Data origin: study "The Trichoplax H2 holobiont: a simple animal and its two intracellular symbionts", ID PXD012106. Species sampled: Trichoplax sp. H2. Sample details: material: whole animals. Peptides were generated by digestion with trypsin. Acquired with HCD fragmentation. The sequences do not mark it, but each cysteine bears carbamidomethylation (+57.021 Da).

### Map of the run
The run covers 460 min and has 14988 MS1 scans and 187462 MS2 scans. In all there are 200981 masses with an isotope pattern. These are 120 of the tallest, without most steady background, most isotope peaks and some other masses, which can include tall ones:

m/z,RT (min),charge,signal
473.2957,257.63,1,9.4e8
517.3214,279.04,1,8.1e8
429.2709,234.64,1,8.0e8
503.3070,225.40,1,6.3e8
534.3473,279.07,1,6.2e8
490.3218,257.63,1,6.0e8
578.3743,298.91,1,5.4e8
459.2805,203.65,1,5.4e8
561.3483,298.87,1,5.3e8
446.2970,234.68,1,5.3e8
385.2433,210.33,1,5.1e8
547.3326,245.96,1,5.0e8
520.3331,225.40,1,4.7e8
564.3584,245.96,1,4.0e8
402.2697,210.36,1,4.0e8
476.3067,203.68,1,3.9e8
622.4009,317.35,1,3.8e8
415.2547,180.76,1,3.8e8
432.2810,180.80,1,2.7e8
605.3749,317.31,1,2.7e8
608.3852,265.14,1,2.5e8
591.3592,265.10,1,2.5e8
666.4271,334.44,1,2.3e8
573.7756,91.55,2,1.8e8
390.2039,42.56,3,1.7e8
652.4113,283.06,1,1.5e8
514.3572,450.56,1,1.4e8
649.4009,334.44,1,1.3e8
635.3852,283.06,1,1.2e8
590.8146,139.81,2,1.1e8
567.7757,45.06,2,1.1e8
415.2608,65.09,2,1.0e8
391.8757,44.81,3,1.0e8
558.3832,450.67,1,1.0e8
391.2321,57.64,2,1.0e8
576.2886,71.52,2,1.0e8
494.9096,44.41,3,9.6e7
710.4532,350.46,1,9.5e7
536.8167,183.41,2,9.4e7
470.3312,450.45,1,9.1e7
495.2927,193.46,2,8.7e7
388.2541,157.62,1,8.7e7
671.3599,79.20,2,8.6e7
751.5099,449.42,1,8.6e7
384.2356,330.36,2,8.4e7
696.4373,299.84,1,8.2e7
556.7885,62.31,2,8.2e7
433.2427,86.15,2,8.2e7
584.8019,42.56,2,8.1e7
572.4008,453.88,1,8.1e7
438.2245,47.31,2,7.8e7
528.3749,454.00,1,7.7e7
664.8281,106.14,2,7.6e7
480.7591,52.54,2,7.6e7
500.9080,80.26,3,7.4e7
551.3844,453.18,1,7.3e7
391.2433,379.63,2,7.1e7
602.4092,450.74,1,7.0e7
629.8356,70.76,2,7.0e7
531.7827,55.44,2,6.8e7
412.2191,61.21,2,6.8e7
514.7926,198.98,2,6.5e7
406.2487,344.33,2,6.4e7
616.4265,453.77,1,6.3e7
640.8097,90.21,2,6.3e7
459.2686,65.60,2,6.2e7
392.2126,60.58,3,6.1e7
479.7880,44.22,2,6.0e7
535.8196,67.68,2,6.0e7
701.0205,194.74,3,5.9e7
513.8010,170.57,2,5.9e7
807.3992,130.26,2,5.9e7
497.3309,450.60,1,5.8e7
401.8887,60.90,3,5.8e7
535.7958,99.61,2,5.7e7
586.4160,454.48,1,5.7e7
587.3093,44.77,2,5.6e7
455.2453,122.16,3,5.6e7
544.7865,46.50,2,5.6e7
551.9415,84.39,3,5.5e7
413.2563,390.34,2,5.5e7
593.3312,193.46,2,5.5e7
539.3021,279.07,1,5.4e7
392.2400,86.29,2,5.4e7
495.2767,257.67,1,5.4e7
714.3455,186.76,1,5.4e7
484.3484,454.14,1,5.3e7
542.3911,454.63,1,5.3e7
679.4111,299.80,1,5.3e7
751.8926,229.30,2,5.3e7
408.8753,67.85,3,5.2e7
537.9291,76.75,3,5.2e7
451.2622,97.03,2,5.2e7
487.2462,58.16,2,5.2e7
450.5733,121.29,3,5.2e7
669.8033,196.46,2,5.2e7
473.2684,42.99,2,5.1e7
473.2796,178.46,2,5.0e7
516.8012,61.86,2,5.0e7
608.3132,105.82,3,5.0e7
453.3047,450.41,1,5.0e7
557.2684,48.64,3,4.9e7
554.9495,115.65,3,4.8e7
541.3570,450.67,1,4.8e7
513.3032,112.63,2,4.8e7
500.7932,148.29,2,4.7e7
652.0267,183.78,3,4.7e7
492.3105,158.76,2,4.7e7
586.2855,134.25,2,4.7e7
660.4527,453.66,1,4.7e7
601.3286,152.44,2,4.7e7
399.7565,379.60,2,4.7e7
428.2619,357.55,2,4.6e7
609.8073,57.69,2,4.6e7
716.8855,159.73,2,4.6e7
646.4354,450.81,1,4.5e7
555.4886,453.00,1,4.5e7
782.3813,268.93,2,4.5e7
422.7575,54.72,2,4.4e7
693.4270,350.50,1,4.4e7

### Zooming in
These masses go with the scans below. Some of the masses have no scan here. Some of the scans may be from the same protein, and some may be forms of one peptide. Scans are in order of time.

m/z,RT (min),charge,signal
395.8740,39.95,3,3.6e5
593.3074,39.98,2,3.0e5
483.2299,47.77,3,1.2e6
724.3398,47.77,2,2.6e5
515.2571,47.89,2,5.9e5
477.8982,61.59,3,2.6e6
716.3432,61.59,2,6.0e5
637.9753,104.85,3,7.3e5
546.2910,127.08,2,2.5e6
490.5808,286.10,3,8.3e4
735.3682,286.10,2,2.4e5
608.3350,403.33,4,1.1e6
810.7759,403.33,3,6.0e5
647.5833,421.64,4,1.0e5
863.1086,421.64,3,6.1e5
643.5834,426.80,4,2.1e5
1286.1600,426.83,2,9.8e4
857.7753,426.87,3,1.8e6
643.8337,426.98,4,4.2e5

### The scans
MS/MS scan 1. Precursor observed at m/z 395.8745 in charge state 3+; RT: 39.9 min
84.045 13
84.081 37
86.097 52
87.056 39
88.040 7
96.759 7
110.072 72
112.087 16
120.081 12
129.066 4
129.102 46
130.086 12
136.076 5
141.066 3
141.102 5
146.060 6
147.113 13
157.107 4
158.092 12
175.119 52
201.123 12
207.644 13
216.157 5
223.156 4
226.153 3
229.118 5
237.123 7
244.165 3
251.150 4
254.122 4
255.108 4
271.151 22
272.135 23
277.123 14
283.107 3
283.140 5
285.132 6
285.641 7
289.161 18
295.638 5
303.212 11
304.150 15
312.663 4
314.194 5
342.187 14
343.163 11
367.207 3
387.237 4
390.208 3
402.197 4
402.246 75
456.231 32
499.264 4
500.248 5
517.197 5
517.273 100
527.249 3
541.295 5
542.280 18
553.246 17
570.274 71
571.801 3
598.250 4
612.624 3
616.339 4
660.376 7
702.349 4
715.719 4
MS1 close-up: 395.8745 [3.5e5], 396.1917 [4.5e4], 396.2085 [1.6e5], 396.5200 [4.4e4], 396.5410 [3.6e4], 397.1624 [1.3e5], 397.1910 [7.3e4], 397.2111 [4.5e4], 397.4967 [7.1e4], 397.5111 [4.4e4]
Marked peaks:
86.097,imm(L/I)
87.056,imm(N)
88.040,imm(D)
112.087,imm(R-NH3)
157.107,y1-H2O
158.092,y1-NH3
175.119,y1
201.123,int. DL-CO
229.118,int. DL
254.122,b2-NH3
271.151,b2
272.135,y2-NH3
285.641,b5(2+)
289.161,y2
314.194,a3
342.187,b3
343.163,int. DLN
402.246,y3
456.231,b4
499.264,y4-H2O
500.248,y4-NH3
517.273,y4
542.280,a5
553.246,b5-NH3
570.274,b5
616.339,y5
First choice: RNANNVDLNR (near certain)
Source protein: Peptidase M14 domain-containing protein (TRIADDRAFT_32385, B3SAM1, Trichoplax adhaerens)

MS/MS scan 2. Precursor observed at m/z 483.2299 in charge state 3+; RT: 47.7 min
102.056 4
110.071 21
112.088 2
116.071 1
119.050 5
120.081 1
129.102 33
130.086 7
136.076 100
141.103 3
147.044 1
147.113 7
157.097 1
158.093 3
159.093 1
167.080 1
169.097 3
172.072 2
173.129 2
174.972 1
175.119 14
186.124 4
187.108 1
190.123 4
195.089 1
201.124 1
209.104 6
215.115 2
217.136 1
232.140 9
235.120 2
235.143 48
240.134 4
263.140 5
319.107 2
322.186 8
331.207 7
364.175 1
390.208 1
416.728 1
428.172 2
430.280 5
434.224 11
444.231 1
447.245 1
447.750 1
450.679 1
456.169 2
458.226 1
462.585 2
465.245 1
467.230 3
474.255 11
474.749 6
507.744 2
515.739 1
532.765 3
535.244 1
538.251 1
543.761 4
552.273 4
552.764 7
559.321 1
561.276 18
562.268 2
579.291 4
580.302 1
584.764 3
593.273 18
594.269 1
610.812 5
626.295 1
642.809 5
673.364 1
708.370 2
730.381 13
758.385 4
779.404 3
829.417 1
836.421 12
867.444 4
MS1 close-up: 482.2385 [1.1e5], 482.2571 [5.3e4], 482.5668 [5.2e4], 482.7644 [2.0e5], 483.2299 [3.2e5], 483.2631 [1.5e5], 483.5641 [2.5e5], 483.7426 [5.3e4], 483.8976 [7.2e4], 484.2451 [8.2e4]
Marked peaks:
102.056,imm(E)
110.071,imm(H)
112.088,imm(R-NH3)
129.102,int. VG-CO
136.076,imm(Y)
157.097,int. VG
158.093,y1-NH3
172.072,int. GN
175.119,y1
195.089,int. HG
215.115,y2-NH3
232.140,y2
235.143,a2
263.140,b2
319.107,int. GNM[Oxidation]
331.207,y3
430.280,y4
434.224,y8(2+)
456.169,int. GNM[Oxidation]H
507.744,y9(2+)
559.321,y5
561.276,y11-CH4SO(2+)
584.764,y11-NH3(2+)
593.273,y11(2+)
610.812,y12-CH4SO(2+)
642.809,y12(2+)
673.364,y6
730.381,y7
867.444,y8
First choice: YVGNM[Oxidation]HGNEVVGR (near certain)
Source protein: Peptidase M14 domain-containing protein (TRIADDRAFT_32385, B3SAM1, Trichoplax adhaerens)

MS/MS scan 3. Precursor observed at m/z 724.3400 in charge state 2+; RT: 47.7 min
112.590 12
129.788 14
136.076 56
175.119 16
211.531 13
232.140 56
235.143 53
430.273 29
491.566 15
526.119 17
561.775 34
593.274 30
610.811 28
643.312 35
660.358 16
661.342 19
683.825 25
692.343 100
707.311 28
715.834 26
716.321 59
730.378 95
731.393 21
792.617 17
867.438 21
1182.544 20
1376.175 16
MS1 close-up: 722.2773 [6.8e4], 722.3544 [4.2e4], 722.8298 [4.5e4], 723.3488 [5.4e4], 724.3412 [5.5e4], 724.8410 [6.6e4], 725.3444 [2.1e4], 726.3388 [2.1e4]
Same neutral mass as scan 2, at another charge and at about the same time. Shared peaks include scan 2's y1, y2, y4, y7, y8 and y11(2+).
Marked peaks:
136.076,imm(Y)
175.119,y1
232.140,y2
235.143,a2
430.273,y4
593.274,y11(2+)
692.343,parent-CH4SO(2+)
715.834,parent-NH3(2+)
730.378,y7
867.438,y8
First choice: YVGNM[Oxidation]HGNEVVGR (near certain)
Source protein: Peptidase M14 domain-containing protein (TRIADDRAFT_32385, B3SAM1, Trichoplax adhaerens)

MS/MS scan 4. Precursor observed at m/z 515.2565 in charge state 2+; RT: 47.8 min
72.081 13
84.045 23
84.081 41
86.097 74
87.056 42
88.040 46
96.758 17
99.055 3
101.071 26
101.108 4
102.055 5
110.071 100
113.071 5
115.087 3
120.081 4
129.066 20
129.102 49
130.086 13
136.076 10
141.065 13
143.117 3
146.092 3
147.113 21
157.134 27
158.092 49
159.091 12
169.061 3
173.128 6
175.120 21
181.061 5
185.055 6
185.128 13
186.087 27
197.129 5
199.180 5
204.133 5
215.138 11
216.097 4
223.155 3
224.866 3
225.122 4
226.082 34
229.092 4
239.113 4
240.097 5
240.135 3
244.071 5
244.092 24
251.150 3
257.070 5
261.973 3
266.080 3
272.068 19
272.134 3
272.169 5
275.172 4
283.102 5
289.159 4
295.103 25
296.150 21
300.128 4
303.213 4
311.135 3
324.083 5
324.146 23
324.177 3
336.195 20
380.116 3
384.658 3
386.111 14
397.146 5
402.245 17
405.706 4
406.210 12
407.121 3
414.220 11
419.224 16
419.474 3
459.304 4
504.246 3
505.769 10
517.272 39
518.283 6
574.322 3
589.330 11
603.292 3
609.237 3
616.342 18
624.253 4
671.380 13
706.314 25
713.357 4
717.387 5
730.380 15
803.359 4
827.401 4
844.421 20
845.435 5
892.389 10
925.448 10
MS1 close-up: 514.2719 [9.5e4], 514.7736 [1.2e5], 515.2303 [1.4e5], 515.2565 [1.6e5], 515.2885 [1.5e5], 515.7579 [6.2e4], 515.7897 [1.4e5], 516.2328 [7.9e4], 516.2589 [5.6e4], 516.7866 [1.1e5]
Relative to scan 1, the neutral mass is about 156.10 Da lighter. Shared peaks include that scan's y1, y2, y3, y4 and y5. Shifted by that mass: that scan's b3 to 186.087 (b2 here), b4 to 300.128 (b3 here).
Marked peaks:
72.081,imm(V)
86.097,imm(L/I)
87.056,a1
88.040,imm(D)
158.092,a2
169.061,b2-NH3
175.120,y1
186.087,b2
272.134,a3
283.102,b3-NH3
289.159,y2
300.128,b3
397.146,b4-NH3
402.245,y3
517.272,y4
616.342,y5
713.357,y6-NH3
730.380,y6
827.401,y7-NH3
844.421,y7
First choice: NANNVDLNR (near certain)
Source protein: Peptidase M14 domain-containing protein (TRIADDRAFT_32385, B3SAM1, Trichoplax adhaerens)
Looks chimeric with: HWGGGEMGAK (2+, m/z 515.23): y1 147.113, y3 275.172, b2 324.146, y4 406.210, b6 624.253, y8 706.314

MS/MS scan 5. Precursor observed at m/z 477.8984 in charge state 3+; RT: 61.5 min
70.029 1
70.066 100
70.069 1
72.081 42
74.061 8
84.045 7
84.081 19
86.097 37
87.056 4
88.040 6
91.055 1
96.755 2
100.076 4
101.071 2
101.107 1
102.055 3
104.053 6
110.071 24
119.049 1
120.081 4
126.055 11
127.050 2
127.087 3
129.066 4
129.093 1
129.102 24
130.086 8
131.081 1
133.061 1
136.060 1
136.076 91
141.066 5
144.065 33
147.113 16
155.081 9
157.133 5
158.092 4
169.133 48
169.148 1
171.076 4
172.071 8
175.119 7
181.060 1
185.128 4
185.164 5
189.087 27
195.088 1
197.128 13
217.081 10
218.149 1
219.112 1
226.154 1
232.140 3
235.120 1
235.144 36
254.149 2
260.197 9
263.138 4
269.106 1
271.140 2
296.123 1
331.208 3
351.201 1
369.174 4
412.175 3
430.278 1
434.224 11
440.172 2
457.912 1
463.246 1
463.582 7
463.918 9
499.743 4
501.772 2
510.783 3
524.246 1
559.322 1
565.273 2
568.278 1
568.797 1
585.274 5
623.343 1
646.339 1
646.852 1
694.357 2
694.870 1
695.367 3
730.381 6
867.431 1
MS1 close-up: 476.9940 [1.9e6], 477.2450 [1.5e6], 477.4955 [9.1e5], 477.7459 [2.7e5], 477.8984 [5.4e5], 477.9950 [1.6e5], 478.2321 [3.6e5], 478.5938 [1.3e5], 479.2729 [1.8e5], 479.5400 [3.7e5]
Against scan 3, this peptide measures about 15.99 Da lighter. The peaks in common include that scan's y1, y2, y4, y7 and y8. Shifted by that mass, divided by the ion's charge: that scan's y11(2+) to 585.274.
Marked peaks:
72.081,imm(V)
84.045,imm(E-H2O)
87.056,imm(N)
102.055,imm(E)
104.053,imm(M)
110.071,imm(H)
136.076,imm(Y)
158.092,y1-NH3
175.119,y1
232.140,y2
235.144,a2
263.138,b2
271.140,int. VGN
331.208,y3
430.278,y4
434.224,y8(2+)
440.172,int. GNMH
499.743,y9(2+)
559.322,y5
585.274,y11(2+)
730.381,y7
867.431,y8
First choice: YVGNMHGNEVVGR (near certain)
Source protein: Peptidase M14 domain-containing protein (TRIADDRAFT_32385, B3SAM1, Trichoplax adhaerens)

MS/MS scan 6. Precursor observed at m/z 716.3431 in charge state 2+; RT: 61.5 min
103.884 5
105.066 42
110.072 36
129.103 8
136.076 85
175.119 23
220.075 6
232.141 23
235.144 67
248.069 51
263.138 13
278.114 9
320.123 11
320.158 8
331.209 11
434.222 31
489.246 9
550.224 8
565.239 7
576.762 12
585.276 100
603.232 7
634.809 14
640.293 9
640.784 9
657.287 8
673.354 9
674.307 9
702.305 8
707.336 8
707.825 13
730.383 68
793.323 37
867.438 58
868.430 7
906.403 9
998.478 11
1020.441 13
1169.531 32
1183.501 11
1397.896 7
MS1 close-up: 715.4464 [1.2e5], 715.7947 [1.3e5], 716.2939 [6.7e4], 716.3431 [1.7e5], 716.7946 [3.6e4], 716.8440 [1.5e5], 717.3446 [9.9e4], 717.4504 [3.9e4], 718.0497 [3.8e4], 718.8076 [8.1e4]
The same neutral mass as scan 5, at another charge and at about the same time. The peaks in common include that scan's b2, y1, y2, y3, y7, y8, y8(2+) and y11(2+).
Marked peaks:
110.072,imm(H)
136.076,imm(Y)
175.119,y1
232.141,y2
235.144,a2
263.138,b2
320.158,b3
331.209,y3
434.222,y8(2+)
565.239,b5
576.762,y11-NH3(2+)
585.276,y11(2+)
634.809,y12(2+)
673.354,y6
674.307,a6
702.305,b6
707.336,parent-H2O(2+)
707.825,parent-NH3(2+)
730.383,y7
867.438,y8
998.478,y9
1169.531,y11
1183.501,b11-NH3
First choice: YVGNMHGNEVVGR (near certain)
Source protein: Peptidase M14 domain-containing protein (TRIADDRAFT_32385, B3SAM1, Trichoplax adhaerens)

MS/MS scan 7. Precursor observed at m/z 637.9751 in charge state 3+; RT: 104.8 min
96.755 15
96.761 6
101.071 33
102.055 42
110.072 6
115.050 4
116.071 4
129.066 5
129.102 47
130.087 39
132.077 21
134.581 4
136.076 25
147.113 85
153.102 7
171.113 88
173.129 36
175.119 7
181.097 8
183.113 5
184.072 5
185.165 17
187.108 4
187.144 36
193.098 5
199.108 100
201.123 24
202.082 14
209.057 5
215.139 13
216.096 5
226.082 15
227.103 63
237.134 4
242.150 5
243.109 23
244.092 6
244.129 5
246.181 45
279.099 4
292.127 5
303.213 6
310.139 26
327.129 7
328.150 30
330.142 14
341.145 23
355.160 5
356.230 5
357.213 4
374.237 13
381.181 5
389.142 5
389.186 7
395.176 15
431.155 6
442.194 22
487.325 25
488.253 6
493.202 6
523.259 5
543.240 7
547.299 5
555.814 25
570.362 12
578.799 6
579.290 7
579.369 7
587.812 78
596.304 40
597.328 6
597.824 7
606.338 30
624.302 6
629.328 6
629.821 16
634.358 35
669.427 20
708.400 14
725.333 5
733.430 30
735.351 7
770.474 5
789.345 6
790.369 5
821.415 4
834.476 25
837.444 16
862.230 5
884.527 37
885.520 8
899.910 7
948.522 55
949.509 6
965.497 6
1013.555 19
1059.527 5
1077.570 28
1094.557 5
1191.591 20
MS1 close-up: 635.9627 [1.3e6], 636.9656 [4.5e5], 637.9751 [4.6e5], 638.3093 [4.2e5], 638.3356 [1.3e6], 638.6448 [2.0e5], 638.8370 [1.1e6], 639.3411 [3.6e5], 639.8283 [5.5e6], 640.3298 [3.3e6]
Marked peaks:
101.071,imm(Q)
102.055,imm(E)
129.102,y1-H2O
130.087,y1-NH3
136.076,imm(Y)
147.113,y1
173.129,a2
183.113,b2-H2O
201.123,b2
303.213,y2
579.369,y4
596.304,y9(2+)
708.400,y5
735.351,y11(2+)
790.369,y12-H2O(2+)
837.444,y6
899.910,y14(2+)
965.497,y7
1094.557,y8
1191.591,y9
First choice: ISNQYDPEQEEYIRK (near certain)
Source protein: Calponin-homology (CH) domain-containing protein (TRIADDRAFT_57010, B3RX63, Trichoplax adhaerens)
Looks chimeric with: TPENTVM[Oxidation]LQVK (2+, m/z 638.34): b2 199.108, y2 246.181, b3 328.150, y3 374.237, b4 442.194, y4 487.325, b5 543.240, y5 634.358, y6 733.430, b7 789.345, y7 834.476, y8 948.522

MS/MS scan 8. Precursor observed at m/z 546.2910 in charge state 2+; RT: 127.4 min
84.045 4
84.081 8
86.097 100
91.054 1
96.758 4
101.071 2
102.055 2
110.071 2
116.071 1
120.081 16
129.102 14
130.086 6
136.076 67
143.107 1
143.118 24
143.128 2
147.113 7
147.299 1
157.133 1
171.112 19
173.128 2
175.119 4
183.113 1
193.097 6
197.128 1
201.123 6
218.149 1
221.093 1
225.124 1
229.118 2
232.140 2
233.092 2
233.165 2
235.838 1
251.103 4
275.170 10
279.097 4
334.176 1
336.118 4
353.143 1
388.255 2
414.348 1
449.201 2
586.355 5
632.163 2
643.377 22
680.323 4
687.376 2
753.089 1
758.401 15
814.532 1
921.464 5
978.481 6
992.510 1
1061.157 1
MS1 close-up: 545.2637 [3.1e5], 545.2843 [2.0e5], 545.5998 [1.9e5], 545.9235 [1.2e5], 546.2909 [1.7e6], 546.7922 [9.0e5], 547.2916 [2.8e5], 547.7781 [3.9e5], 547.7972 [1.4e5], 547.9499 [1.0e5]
Marked peaks:
84.081,imm(K-NH3)
86.097,imm(L/I)
129.102,y1-H2O
130.086,y1-NH3
136.076,imm(Y)
143.118,a2
147.113,y1
171.112,b2
193.097,int. GY-CO
201.123,y2-NH3
218.149,y2
221.093,int. GY
251.103,int. YD-CO
275.170,y3
279.097,int. YD
334.176,b3
336.118,int. GYD
388.255,y4
449.201,b4
586.355,y6
643.377,y7
758.401,y8
921.464,y9
978.481,y10
First choice: LGYDGPTIGAK (near certain)
Source protein: Calponin-homology (CH) domain-containing protein (TRIADDRAFT_57010, B3RX63, Trichoplax adhaerens)

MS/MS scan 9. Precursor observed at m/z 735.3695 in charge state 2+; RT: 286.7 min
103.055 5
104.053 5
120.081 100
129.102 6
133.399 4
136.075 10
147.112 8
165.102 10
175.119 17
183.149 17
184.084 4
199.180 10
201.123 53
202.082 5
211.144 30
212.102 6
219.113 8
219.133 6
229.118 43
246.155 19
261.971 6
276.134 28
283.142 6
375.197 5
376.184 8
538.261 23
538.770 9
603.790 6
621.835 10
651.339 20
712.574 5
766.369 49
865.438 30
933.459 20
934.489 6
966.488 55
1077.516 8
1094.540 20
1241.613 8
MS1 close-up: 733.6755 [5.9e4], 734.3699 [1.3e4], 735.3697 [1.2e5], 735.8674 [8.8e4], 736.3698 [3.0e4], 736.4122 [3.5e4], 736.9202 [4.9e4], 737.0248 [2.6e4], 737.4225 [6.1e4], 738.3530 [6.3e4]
Marked peaks:
120.081,imm(F)
136.075,imm(Y)
175.119,y1
201.123,a2
229.118,b2
246.155,y2
276.134,int. FQ
375.197,y3
376.184,b3
538.261,y4
538.770,y9-H2O(2+)
651.339,y5
766.369,y6
865.438,y7
966.488,y8
1077.516,b9-H2O
1094.540,y9
1241.613,y10
First choice: DLFQTVDLYEAR (near certain)
Source protein: Calponin-homology (CH) domain-containing protein (TRIADDRAFT_57010, B3RX63, Trichoplax adhaerens)

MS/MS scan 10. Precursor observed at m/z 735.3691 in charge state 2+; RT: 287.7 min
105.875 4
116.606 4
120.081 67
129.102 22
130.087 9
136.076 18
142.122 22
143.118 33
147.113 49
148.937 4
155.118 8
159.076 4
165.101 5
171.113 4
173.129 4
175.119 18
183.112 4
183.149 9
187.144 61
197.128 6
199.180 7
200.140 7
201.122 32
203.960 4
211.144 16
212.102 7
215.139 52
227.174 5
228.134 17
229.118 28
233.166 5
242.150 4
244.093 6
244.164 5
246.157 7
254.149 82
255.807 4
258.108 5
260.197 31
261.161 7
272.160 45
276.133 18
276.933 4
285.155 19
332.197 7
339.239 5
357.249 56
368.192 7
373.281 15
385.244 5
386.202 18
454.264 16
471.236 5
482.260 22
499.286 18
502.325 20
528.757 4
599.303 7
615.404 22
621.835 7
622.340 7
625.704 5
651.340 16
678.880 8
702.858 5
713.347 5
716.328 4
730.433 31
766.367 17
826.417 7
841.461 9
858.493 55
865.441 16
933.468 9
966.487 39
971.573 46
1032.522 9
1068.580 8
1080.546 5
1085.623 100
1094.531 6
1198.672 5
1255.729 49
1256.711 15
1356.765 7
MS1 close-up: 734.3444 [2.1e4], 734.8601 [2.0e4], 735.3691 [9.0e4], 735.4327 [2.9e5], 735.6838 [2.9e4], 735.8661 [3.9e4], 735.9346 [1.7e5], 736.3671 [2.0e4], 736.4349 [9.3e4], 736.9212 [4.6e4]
Same precursor as scan 9. Recurring here: that scan's b2, y1, y2, y5, y6, y7, y8 and y9.
Marked peaks:
120.081,imm(F)
136.076,imm(Y)
175.119,y1
201.122,a2
229.118,b2
246.157,y2
651.340,y5
766.367,y6
865.441,y7
966.487,y8
1094.531,y9
First choice: DLFQTVDLYEAR (near certain)
Source protein: Calponin-homology (CH) domain-containing protein (TRIADDRAFT_57010, B3RX63, Trichoplax adhaerens)
Looks chimeric with: ITGINLQDIEIIK (2+, m/z 735.43): y1 147.113, b2 215.139, y2 260.197, b3 272.160, y3 373.281, b4 385.244, b5 499.286, y4 502.325, y5 615.404, y6 730.433, y7 858.493, y8 971.573, y9 1085.623, y11 1255.729, y12 1356.765

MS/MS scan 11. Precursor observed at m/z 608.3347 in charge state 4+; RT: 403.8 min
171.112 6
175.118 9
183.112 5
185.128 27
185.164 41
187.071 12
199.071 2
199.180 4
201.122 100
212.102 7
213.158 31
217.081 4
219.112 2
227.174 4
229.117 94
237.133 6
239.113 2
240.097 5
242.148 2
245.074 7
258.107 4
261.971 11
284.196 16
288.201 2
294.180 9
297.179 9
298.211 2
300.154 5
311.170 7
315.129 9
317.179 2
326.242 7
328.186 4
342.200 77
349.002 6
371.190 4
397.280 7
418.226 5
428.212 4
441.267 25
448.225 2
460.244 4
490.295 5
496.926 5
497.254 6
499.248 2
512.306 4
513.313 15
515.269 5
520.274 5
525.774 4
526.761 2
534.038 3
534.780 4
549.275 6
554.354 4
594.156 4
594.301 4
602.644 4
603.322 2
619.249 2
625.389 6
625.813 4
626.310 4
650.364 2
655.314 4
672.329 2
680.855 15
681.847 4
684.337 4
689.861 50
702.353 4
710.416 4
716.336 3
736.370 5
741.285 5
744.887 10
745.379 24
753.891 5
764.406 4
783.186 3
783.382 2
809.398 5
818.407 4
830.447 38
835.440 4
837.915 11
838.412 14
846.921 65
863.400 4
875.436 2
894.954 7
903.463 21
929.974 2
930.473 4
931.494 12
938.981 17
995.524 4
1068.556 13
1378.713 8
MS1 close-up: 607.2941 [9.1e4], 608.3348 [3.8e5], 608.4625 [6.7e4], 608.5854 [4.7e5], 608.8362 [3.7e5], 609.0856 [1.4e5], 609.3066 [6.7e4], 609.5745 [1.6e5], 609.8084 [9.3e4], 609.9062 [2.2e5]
Marked peaks:
171.112,int. IG
185.128,int. IA
185.164,int. LV-CO
187.071,int. GE
199.180,int. LL-CO
201.122,a2
212.102,int. PN
213.158,int. LV
227.174,int. LL
229.117,b2
237.133,int. VH
239.113,int. HT
240.097,int. EQ-H2O
242.148,int. AIG
258.107,int. EQ
284.196,int. VIA
294.180,y2
298.211,int. IAI
300.154,int. IGE
311.170,y8(3+)
315.129,int. GEQ
326.242,int. LLV
342.200,b3
371.190,int. AIGE
397.280,int. LVIA
428.212,int. IGEQ
441.267,b4
448.225,int. PNVH
460.244,y12(3+)
520.274,y4
525.774,y9-H2O(2+)
534.780,y9(2+)
549.275,int. PNVHT
554.354,b5
602.644,y16(3+)
625.389,b6
680.855,y12-H2O(2+)
689.861,y12(2+)
744.887,y13-H2O(2+)
745.379,y13-NH3(2+)
753.891,y13(2+)
809.398,y14-H2O(2+)
818.407,y14(2+)
830.447,y7
837.915,y15-H2O(2+)
838.412,y15-NH3(2+)
846.921,y15(2+)
894.954,y16-NH3(2+)
903.463,y16(2+)
929.974,y17-H2O(2+)
930.473,y17-NH3(2+)
931.494,y8
938.981,y17(2+)
995.524,y18(2+)
1068.556,y9
1378.713,y12
First choice: DLLVIAIGEQPNVHTPGRPEFK (near certain)
Source protein: Peptidase M14 domain-containing protein (TRIADDRAFT_32385, B3SAM1, Trichoplax adhaerens)

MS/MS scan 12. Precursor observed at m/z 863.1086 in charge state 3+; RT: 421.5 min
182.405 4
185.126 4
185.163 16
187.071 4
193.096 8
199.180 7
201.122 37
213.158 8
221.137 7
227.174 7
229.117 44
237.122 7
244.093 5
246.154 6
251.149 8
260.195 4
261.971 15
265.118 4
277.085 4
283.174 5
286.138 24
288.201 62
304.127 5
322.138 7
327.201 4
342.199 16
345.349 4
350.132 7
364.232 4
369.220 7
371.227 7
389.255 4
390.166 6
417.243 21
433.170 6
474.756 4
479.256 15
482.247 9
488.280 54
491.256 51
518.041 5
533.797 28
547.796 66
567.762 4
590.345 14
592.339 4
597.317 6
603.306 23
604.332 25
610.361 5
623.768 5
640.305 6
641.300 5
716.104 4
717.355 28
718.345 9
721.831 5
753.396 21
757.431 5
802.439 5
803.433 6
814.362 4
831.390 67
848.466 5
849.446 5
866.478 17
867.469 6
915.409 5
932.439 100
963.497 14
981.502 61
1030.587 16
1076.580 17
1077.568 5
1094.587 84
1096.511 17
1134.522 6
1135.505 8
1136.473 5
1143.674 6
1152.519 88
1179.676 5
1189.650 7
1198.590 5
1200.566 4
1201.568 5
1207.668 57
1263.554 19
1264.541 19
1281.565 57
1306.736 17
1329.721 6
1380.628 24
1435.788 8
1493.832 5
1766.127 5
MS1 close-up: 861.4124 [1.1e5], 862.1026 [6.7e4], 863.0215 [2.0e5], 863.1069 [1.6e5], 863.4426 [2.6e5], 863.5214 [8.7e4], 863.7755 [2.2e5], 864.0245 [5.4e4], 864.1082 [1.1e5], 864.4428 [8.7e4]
Marked peaks:
185.163,int. LV-CO
187.071,int. EG
199.180,int. LI-CO
201.122,int. ID-CO
213.158,int. LV
227.174,int. LI
229.117,int. ID
237.122,int. YT-CO
251.149,int. IH
265.118,int. YT
277.085,b2
286.138,int. VEG
288.201,y2
304.127,int. GYT-H2O
322.138,int. GYT
342.199,int. LID
350.132,int. EGY
364.232,int. LIH
390.166,b3
417.243,y3
479.256,int. HLID
482.247,b8-H2O(2+)
488.280,y4
491.256,b8(2+)
547.796,b9(2+)
567.762,y10-H2O(2+)
603.306,y5
604.332,b10(2+)
640.305,b5
717.355,y6
753.396,b6
814.362,y7-NH3
831.390,y7
848.466,b7-H2O
866.478,b7
915.409,y8-NH3
932.439,y8
963.497,b8-H2O
981.502,b8
1030.587,b9-CH4SO
1076.580,b9-H2O
1094.587,b9
1134.522,y10-H2O
1135.505,y10-NH3
1143.674,b10-CH4SO
1152.519,y10
1179.676,a10
1189.650,b10-H2O
1198.590,b21-NH3(2+)
1207.668,b10
1263.554,y11-H2O
1264.541,y11-NH3
1281.565,y11
1306.736,b11
1380.628,y12
1435.788,b12
First choice: EM[Oxidation]LIHLIDLLVEGYTNNDAEIR (near certain)
Source protein: Peptidase M14 domain-containing protein (TRIADDRAFT_32385, B3SAM1, Trichoplax adhaerens)

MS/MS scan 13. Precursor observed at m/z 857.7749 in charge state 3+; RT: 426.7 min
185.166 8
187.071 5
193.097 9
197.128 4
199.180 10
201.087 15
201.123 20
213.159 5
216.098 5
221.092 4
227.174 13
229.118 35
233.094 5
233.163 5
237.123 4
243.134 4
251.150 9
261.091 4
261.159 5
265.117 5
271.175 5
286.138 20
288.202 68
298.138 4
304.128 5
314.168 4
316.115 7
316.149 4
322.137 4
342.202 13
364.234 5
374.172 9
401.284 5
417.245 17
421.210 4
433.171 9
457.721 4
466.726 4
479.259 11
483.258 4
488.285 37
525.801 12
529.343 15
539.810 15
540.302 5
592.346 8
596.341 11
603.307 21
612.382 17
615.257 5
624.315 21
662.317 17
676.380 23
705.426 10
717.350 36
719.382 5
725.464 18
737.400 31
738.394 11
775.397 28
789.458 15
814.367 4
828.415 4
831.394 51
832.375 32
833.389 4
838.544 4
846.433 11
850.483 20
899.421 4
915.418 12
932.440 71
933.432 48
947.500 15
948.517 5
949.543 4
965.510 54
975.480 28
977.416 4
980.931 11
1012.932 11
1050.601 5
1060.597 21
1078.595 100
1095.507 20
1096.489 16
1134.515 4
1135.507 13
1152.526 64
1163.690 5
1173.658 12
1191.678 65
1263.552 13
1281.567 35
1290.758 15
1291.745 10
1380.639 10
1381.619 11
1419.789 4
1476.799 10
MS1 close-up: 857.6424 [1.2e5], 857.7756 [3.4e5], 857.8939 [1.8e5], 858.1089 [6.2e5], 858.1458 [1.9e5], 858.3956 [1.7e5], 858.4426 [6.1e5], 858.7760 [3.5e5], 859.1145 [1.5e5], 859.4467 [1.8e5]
Relative to scan 12, this peptide measures about 16.00 Da lighter. The peaks in common include scan 12's y4, y5, y6, y7, y8, y10, y11 and y12. Moved by the same mass: that scan's b2 to 261.091, b3 to 374.172, b5 to 624.315, b6 to 737.400, b7 to 850.483.
Marked peaks:
185.166,int. LV-CO
187.071,int. EG
193.097,int. GY-CO
199.180,int. LI-CO
201.087,int. AE
201.123,int. ID-CO
213.159,int. LV
216.098,int. TN
221.092,int. GY
227.174,int. LI
229.118,int. ID
233.094,a2
237.123,int. YT-CO
243.134,int. EI
251.150,int. IH
261.091,b2
265.117,int. YT
271.175,y2-NH3
286.138,int. VEG
288.202,y2
304.128,int. GYT-H2O
314.168,int. AEI
316.115,int. DAE
322.137,int. GYT
342.202,int. LID
364.234,int. LIH
374.172,b3
417.245,y3
457.721,y8-H2O(2+)
466.726,y8(2+)
479.259,int. HLID
483.258,b8(2+)
488.285,y4
596.341,b10(2+)
603.307,y5
624.315,b5
717.350,y6
719.382,b6-H2O
737.400,b6
814.367,y7-NH3
831.394,y7
850.483,b7
915.418,y8-NH3
932.440,y8
947.500,b8-H2O
965.510,b8
1050.601,a9
1078.595,b9
1095.507,y9
1134.515,y10-H2O
1135.507,y10-NH3
1152.526,y10
1163.690,a10
1173.658,b10-H2O
1191.678,b10
1263.552,y11-H2O
1281.567,y11
1290.758,b11
1380.639,y12
1419.789,b12
1476.799,b13
First choice: EMLIHLIDLLVEGYTNNDAEIR (near certain)
Source protein: Peptidase M14 domain-containing protein (TRIADDRAFT_32385, B3SAM1, Trichoplax adhaerens)

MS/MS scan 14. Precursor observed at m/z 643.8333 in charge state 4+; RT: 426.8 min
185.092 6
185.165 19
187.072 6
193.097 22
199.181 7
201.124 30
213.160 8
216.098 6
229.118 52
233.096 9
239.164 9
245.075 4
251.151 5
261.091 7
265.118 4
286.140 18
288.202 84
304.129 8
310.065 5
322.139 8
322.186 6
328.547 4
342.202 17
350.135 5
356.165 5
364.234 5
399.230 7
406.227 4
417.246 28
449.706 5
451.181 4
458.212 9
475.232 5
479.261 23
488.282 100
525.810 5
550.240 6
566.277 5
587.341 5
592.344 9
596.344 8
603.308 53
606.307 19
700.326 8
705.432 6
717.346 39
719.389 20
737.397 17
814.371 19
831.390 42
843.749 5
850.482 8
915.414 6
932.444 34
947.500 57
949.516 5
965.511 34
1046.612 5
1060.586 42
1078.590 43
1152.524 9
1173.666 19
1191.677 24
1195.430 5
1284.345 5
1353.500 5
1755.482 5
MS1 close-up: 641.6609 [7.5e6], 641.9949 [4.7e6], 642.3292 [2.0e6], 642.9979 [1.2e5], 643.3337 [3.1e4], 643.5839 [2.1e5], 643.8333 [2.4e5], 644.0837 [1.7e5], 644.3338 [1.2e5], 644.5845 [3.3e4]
Marked peaks:
185.165,int. LV-CO
187.072,int. EG
201.124,int. ID-CO
213.160,int. LV
216.098,int. TN
229.118,int. ID
233.096,a2
251.151,int. IH
261.091,b2
265.118,int. YT
286.140,int. VEG
288.202,y2
304.129,int. GYT-H2O
322.139,int. GYT
342.202,int. LID
350.135,int. EGY
356.165,b3-H2O
364.234,int. LIH
399.230,y3-H2O
417.246,y3
451.181,int. EGYT
458.212,y8-NH3(2+)
479.261,int. HLID
488.282,y4
587.341,b10-H2O(2+)
596.344,b10(2+)
603.308,y5
606.307,b5-H2O
700.326,y6-NH3
717.346,y6
719.389,b6-H2O
737.397,b6
814.371,y7-NH3
831.390,y7
850.482,b7
915.414,y8-NH3
932.444,y8
947.500,b8-H2O
965.511,b8
1060.586,b9-H2O
1078.590,b9
1152.524,y10
1173.666,b10-H2O
1191.677,b10
First choice: EMLIHLIDLLVEGYTNNDAEIR via the M+1 peak (near certain)
Source protein: Peptidase M14 domain-containing protein (TRIADDRAFT_32385, B3SAM1, Trichoplax adhaerens)

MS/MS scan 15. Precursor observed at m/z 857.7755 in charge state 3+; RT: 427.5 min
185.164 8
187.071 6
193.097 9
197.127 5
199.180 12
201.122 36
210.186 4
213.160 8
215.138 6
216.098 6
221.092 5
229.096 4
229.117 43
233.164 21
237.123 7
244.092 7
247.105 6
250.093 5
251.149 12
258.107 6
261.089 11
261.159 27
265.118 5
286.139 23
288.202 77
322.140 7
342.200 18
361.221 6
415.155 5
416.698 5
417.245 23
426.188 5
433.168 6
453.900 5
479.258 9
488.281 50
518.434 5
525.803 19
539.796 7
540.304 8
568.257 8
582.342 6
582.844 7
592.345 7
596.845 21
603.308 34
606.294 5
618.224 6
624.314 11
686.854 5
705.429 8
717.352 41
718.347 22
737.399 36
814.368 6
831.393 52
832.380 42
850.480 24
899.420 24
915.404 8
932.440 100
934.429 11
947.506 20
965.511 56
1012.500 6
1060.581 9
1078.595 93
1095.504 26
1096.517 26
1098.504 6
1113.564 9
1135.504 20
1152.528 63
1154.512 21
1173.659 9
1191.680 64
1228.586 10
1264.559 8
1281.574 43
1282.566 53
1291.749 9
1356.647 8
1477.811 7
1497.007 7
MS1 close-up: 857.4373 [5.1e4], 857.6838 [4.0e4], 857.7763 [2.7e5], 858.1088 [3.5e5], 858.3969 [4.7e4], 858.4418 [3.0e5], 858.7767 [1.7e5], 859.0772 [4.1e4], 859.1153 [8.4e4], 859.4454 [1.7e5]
The same precursor as scan 13. The peaks in common include scan 13's y4, y5, y6, y7, y8, y9, y10 and y11.
Marked peaks:
185.164,int. LV-CO
187.071,int. EG
193.097,int. GY-CO
201.122,int. ID-CO
213.160,int. LV
216.098,int. TN
221.092,int. GY
229.117,int. ID
237.123,int. YT-CO
247.105,int. YT-H2O
251.149,int. IH
261.089,b2
265.118,int. YT
286.139,int. VEG
288.202,y2
322.140,int. GYT
342.200,int. LID
415.155,int. NNDA
417.245,y3
479.258,int. HLID
488.281,y4
539.796,b9(2+)
568.257,y10-NH3(2+)
603.308,y5
624.314,b5
717.352,y6
737.399,b6
814.368,y7-NH3
831.393,y7
850.480,b7
932.440,y8
947.506,b8-H2O
965.511,b8
1060.581,b9-H2O
1078.595,b9
1095.504,y9
1096.517,y9 13C
1135.504,y10-NH3
1152.528,y10
1173.659,b10-H2O
1191.680,b10
1281.574,y11
First choice: EMLIHLIDLLVEGYTNNDAEIR (near certain)
Source protein: Peptidase M14 domain-containing protein (TRIADDRAFT_32385, B3SAM1, Trichoplax adhaerens)

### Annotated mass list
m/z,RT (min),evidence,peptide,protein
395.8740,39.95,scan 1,RNANNVDLNR,Peptidase M14 domain-containing protein (B3SAM1)
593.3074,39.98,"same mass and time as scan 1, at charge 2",RNANNVDLNR,Peptidase M14 domain-containing protein (B3SAM1)
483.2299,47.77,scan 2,YVGNM[Oxidation]HGNEVVGR,Peptidase M14 domain-containing protein (B3SAM1)
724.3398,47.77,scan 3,YVGNM[Oxidation]HGNEVVGR,Peptidase M14 domain-containing protein (B3SAM1)
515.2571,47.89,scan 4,NANNVDLNR,Peptidase M14 domain-containing protein (B3SAM1)
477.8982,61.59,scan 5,YVGNMHGNEVVGR,Peptidase M14 domain-containing protein (B3SAM1)
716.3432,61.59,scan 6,YVGNMHGNEVVGR,Peptidase M14 domain-containing protein (B3SAM1)
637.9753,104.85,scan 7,ISNQYDPEQEEYIRK,Calponin-homology (CH) domain-containing protein (B3RX63)
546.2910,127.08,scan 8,LGYDGPTIGAK,Calponin-homology (CH) domain-containing protein (B3RX63)
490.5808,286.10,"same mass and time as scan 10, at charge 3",DLFQTVDLYEAR,Calponin-homology (CH) domain-containing protein (B3RX63)
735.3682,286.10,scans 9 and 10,DLFQTVDLYEAR,Calponin-homology (CH) domain-containing protein (B3RX63)
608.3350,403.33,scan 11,DLLVIAIGEQPNVHTPGRPEFK,Peptidase M14 domain-containing protein (B3SAM1)
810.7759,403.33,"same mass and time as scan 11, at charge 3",DLLVIAIGEQPNVHTPGRPEFK,Peptidase M14 domain-containing protein (B3SAM1)
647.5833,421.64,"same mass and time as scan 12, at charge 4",EM[Oxidation]LIHLIDLLVEGYTNNDAEIR,Peptidase M14 domain-containing protein (B3SAM1)
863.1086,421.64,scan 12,EM[Oxidation]LIHLIDLLVEGYTNNDAEIR,Peptidase M14 domain-containing protein (B3SAM1)
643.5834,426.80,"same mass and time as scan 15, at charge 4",EMLIHLIDLLVEGYTNNDAEIR,Peptidase M14 domain-containing protein (B3SAM1)
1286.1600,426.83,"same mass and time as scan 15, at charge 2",EMLIHLIDLLVEGYTNNDAEIR,Peptidase M14 domain-containing protein (B3SAM1)
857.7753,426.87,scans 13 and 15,EMLIHLIDLLVEGYTNNDAEIR,Peptidase M14 domain-containing protein (B3SAM1)
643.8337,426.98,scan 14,EMLIHLIDLLVEGYTNNDAEIR via the M+1 peak,Peptidase M14 domain-containing protein (B3SAM1)

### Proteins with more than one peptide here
- Scans 1, 2, 3, 4, 5, 6, 11, 12, 13, 14 and 15: 5 peptides of Peptidase M14 domain-containing protein (TRIADDRAFT_32385, B3SAM1, Trichoplax adhaerens). These scans cover residues 59-115 and 149-158 of its 445 residues.
- Scans 7, 8, 9 and 10: 3 peptides of Calponin-homology (CH) domain-containing protein (TRIADDRAFT_57010, B3RX63, Trichoplax adhaerens). These scans cover residues 13-27, 96-107 and 126-136 of its 178 residues.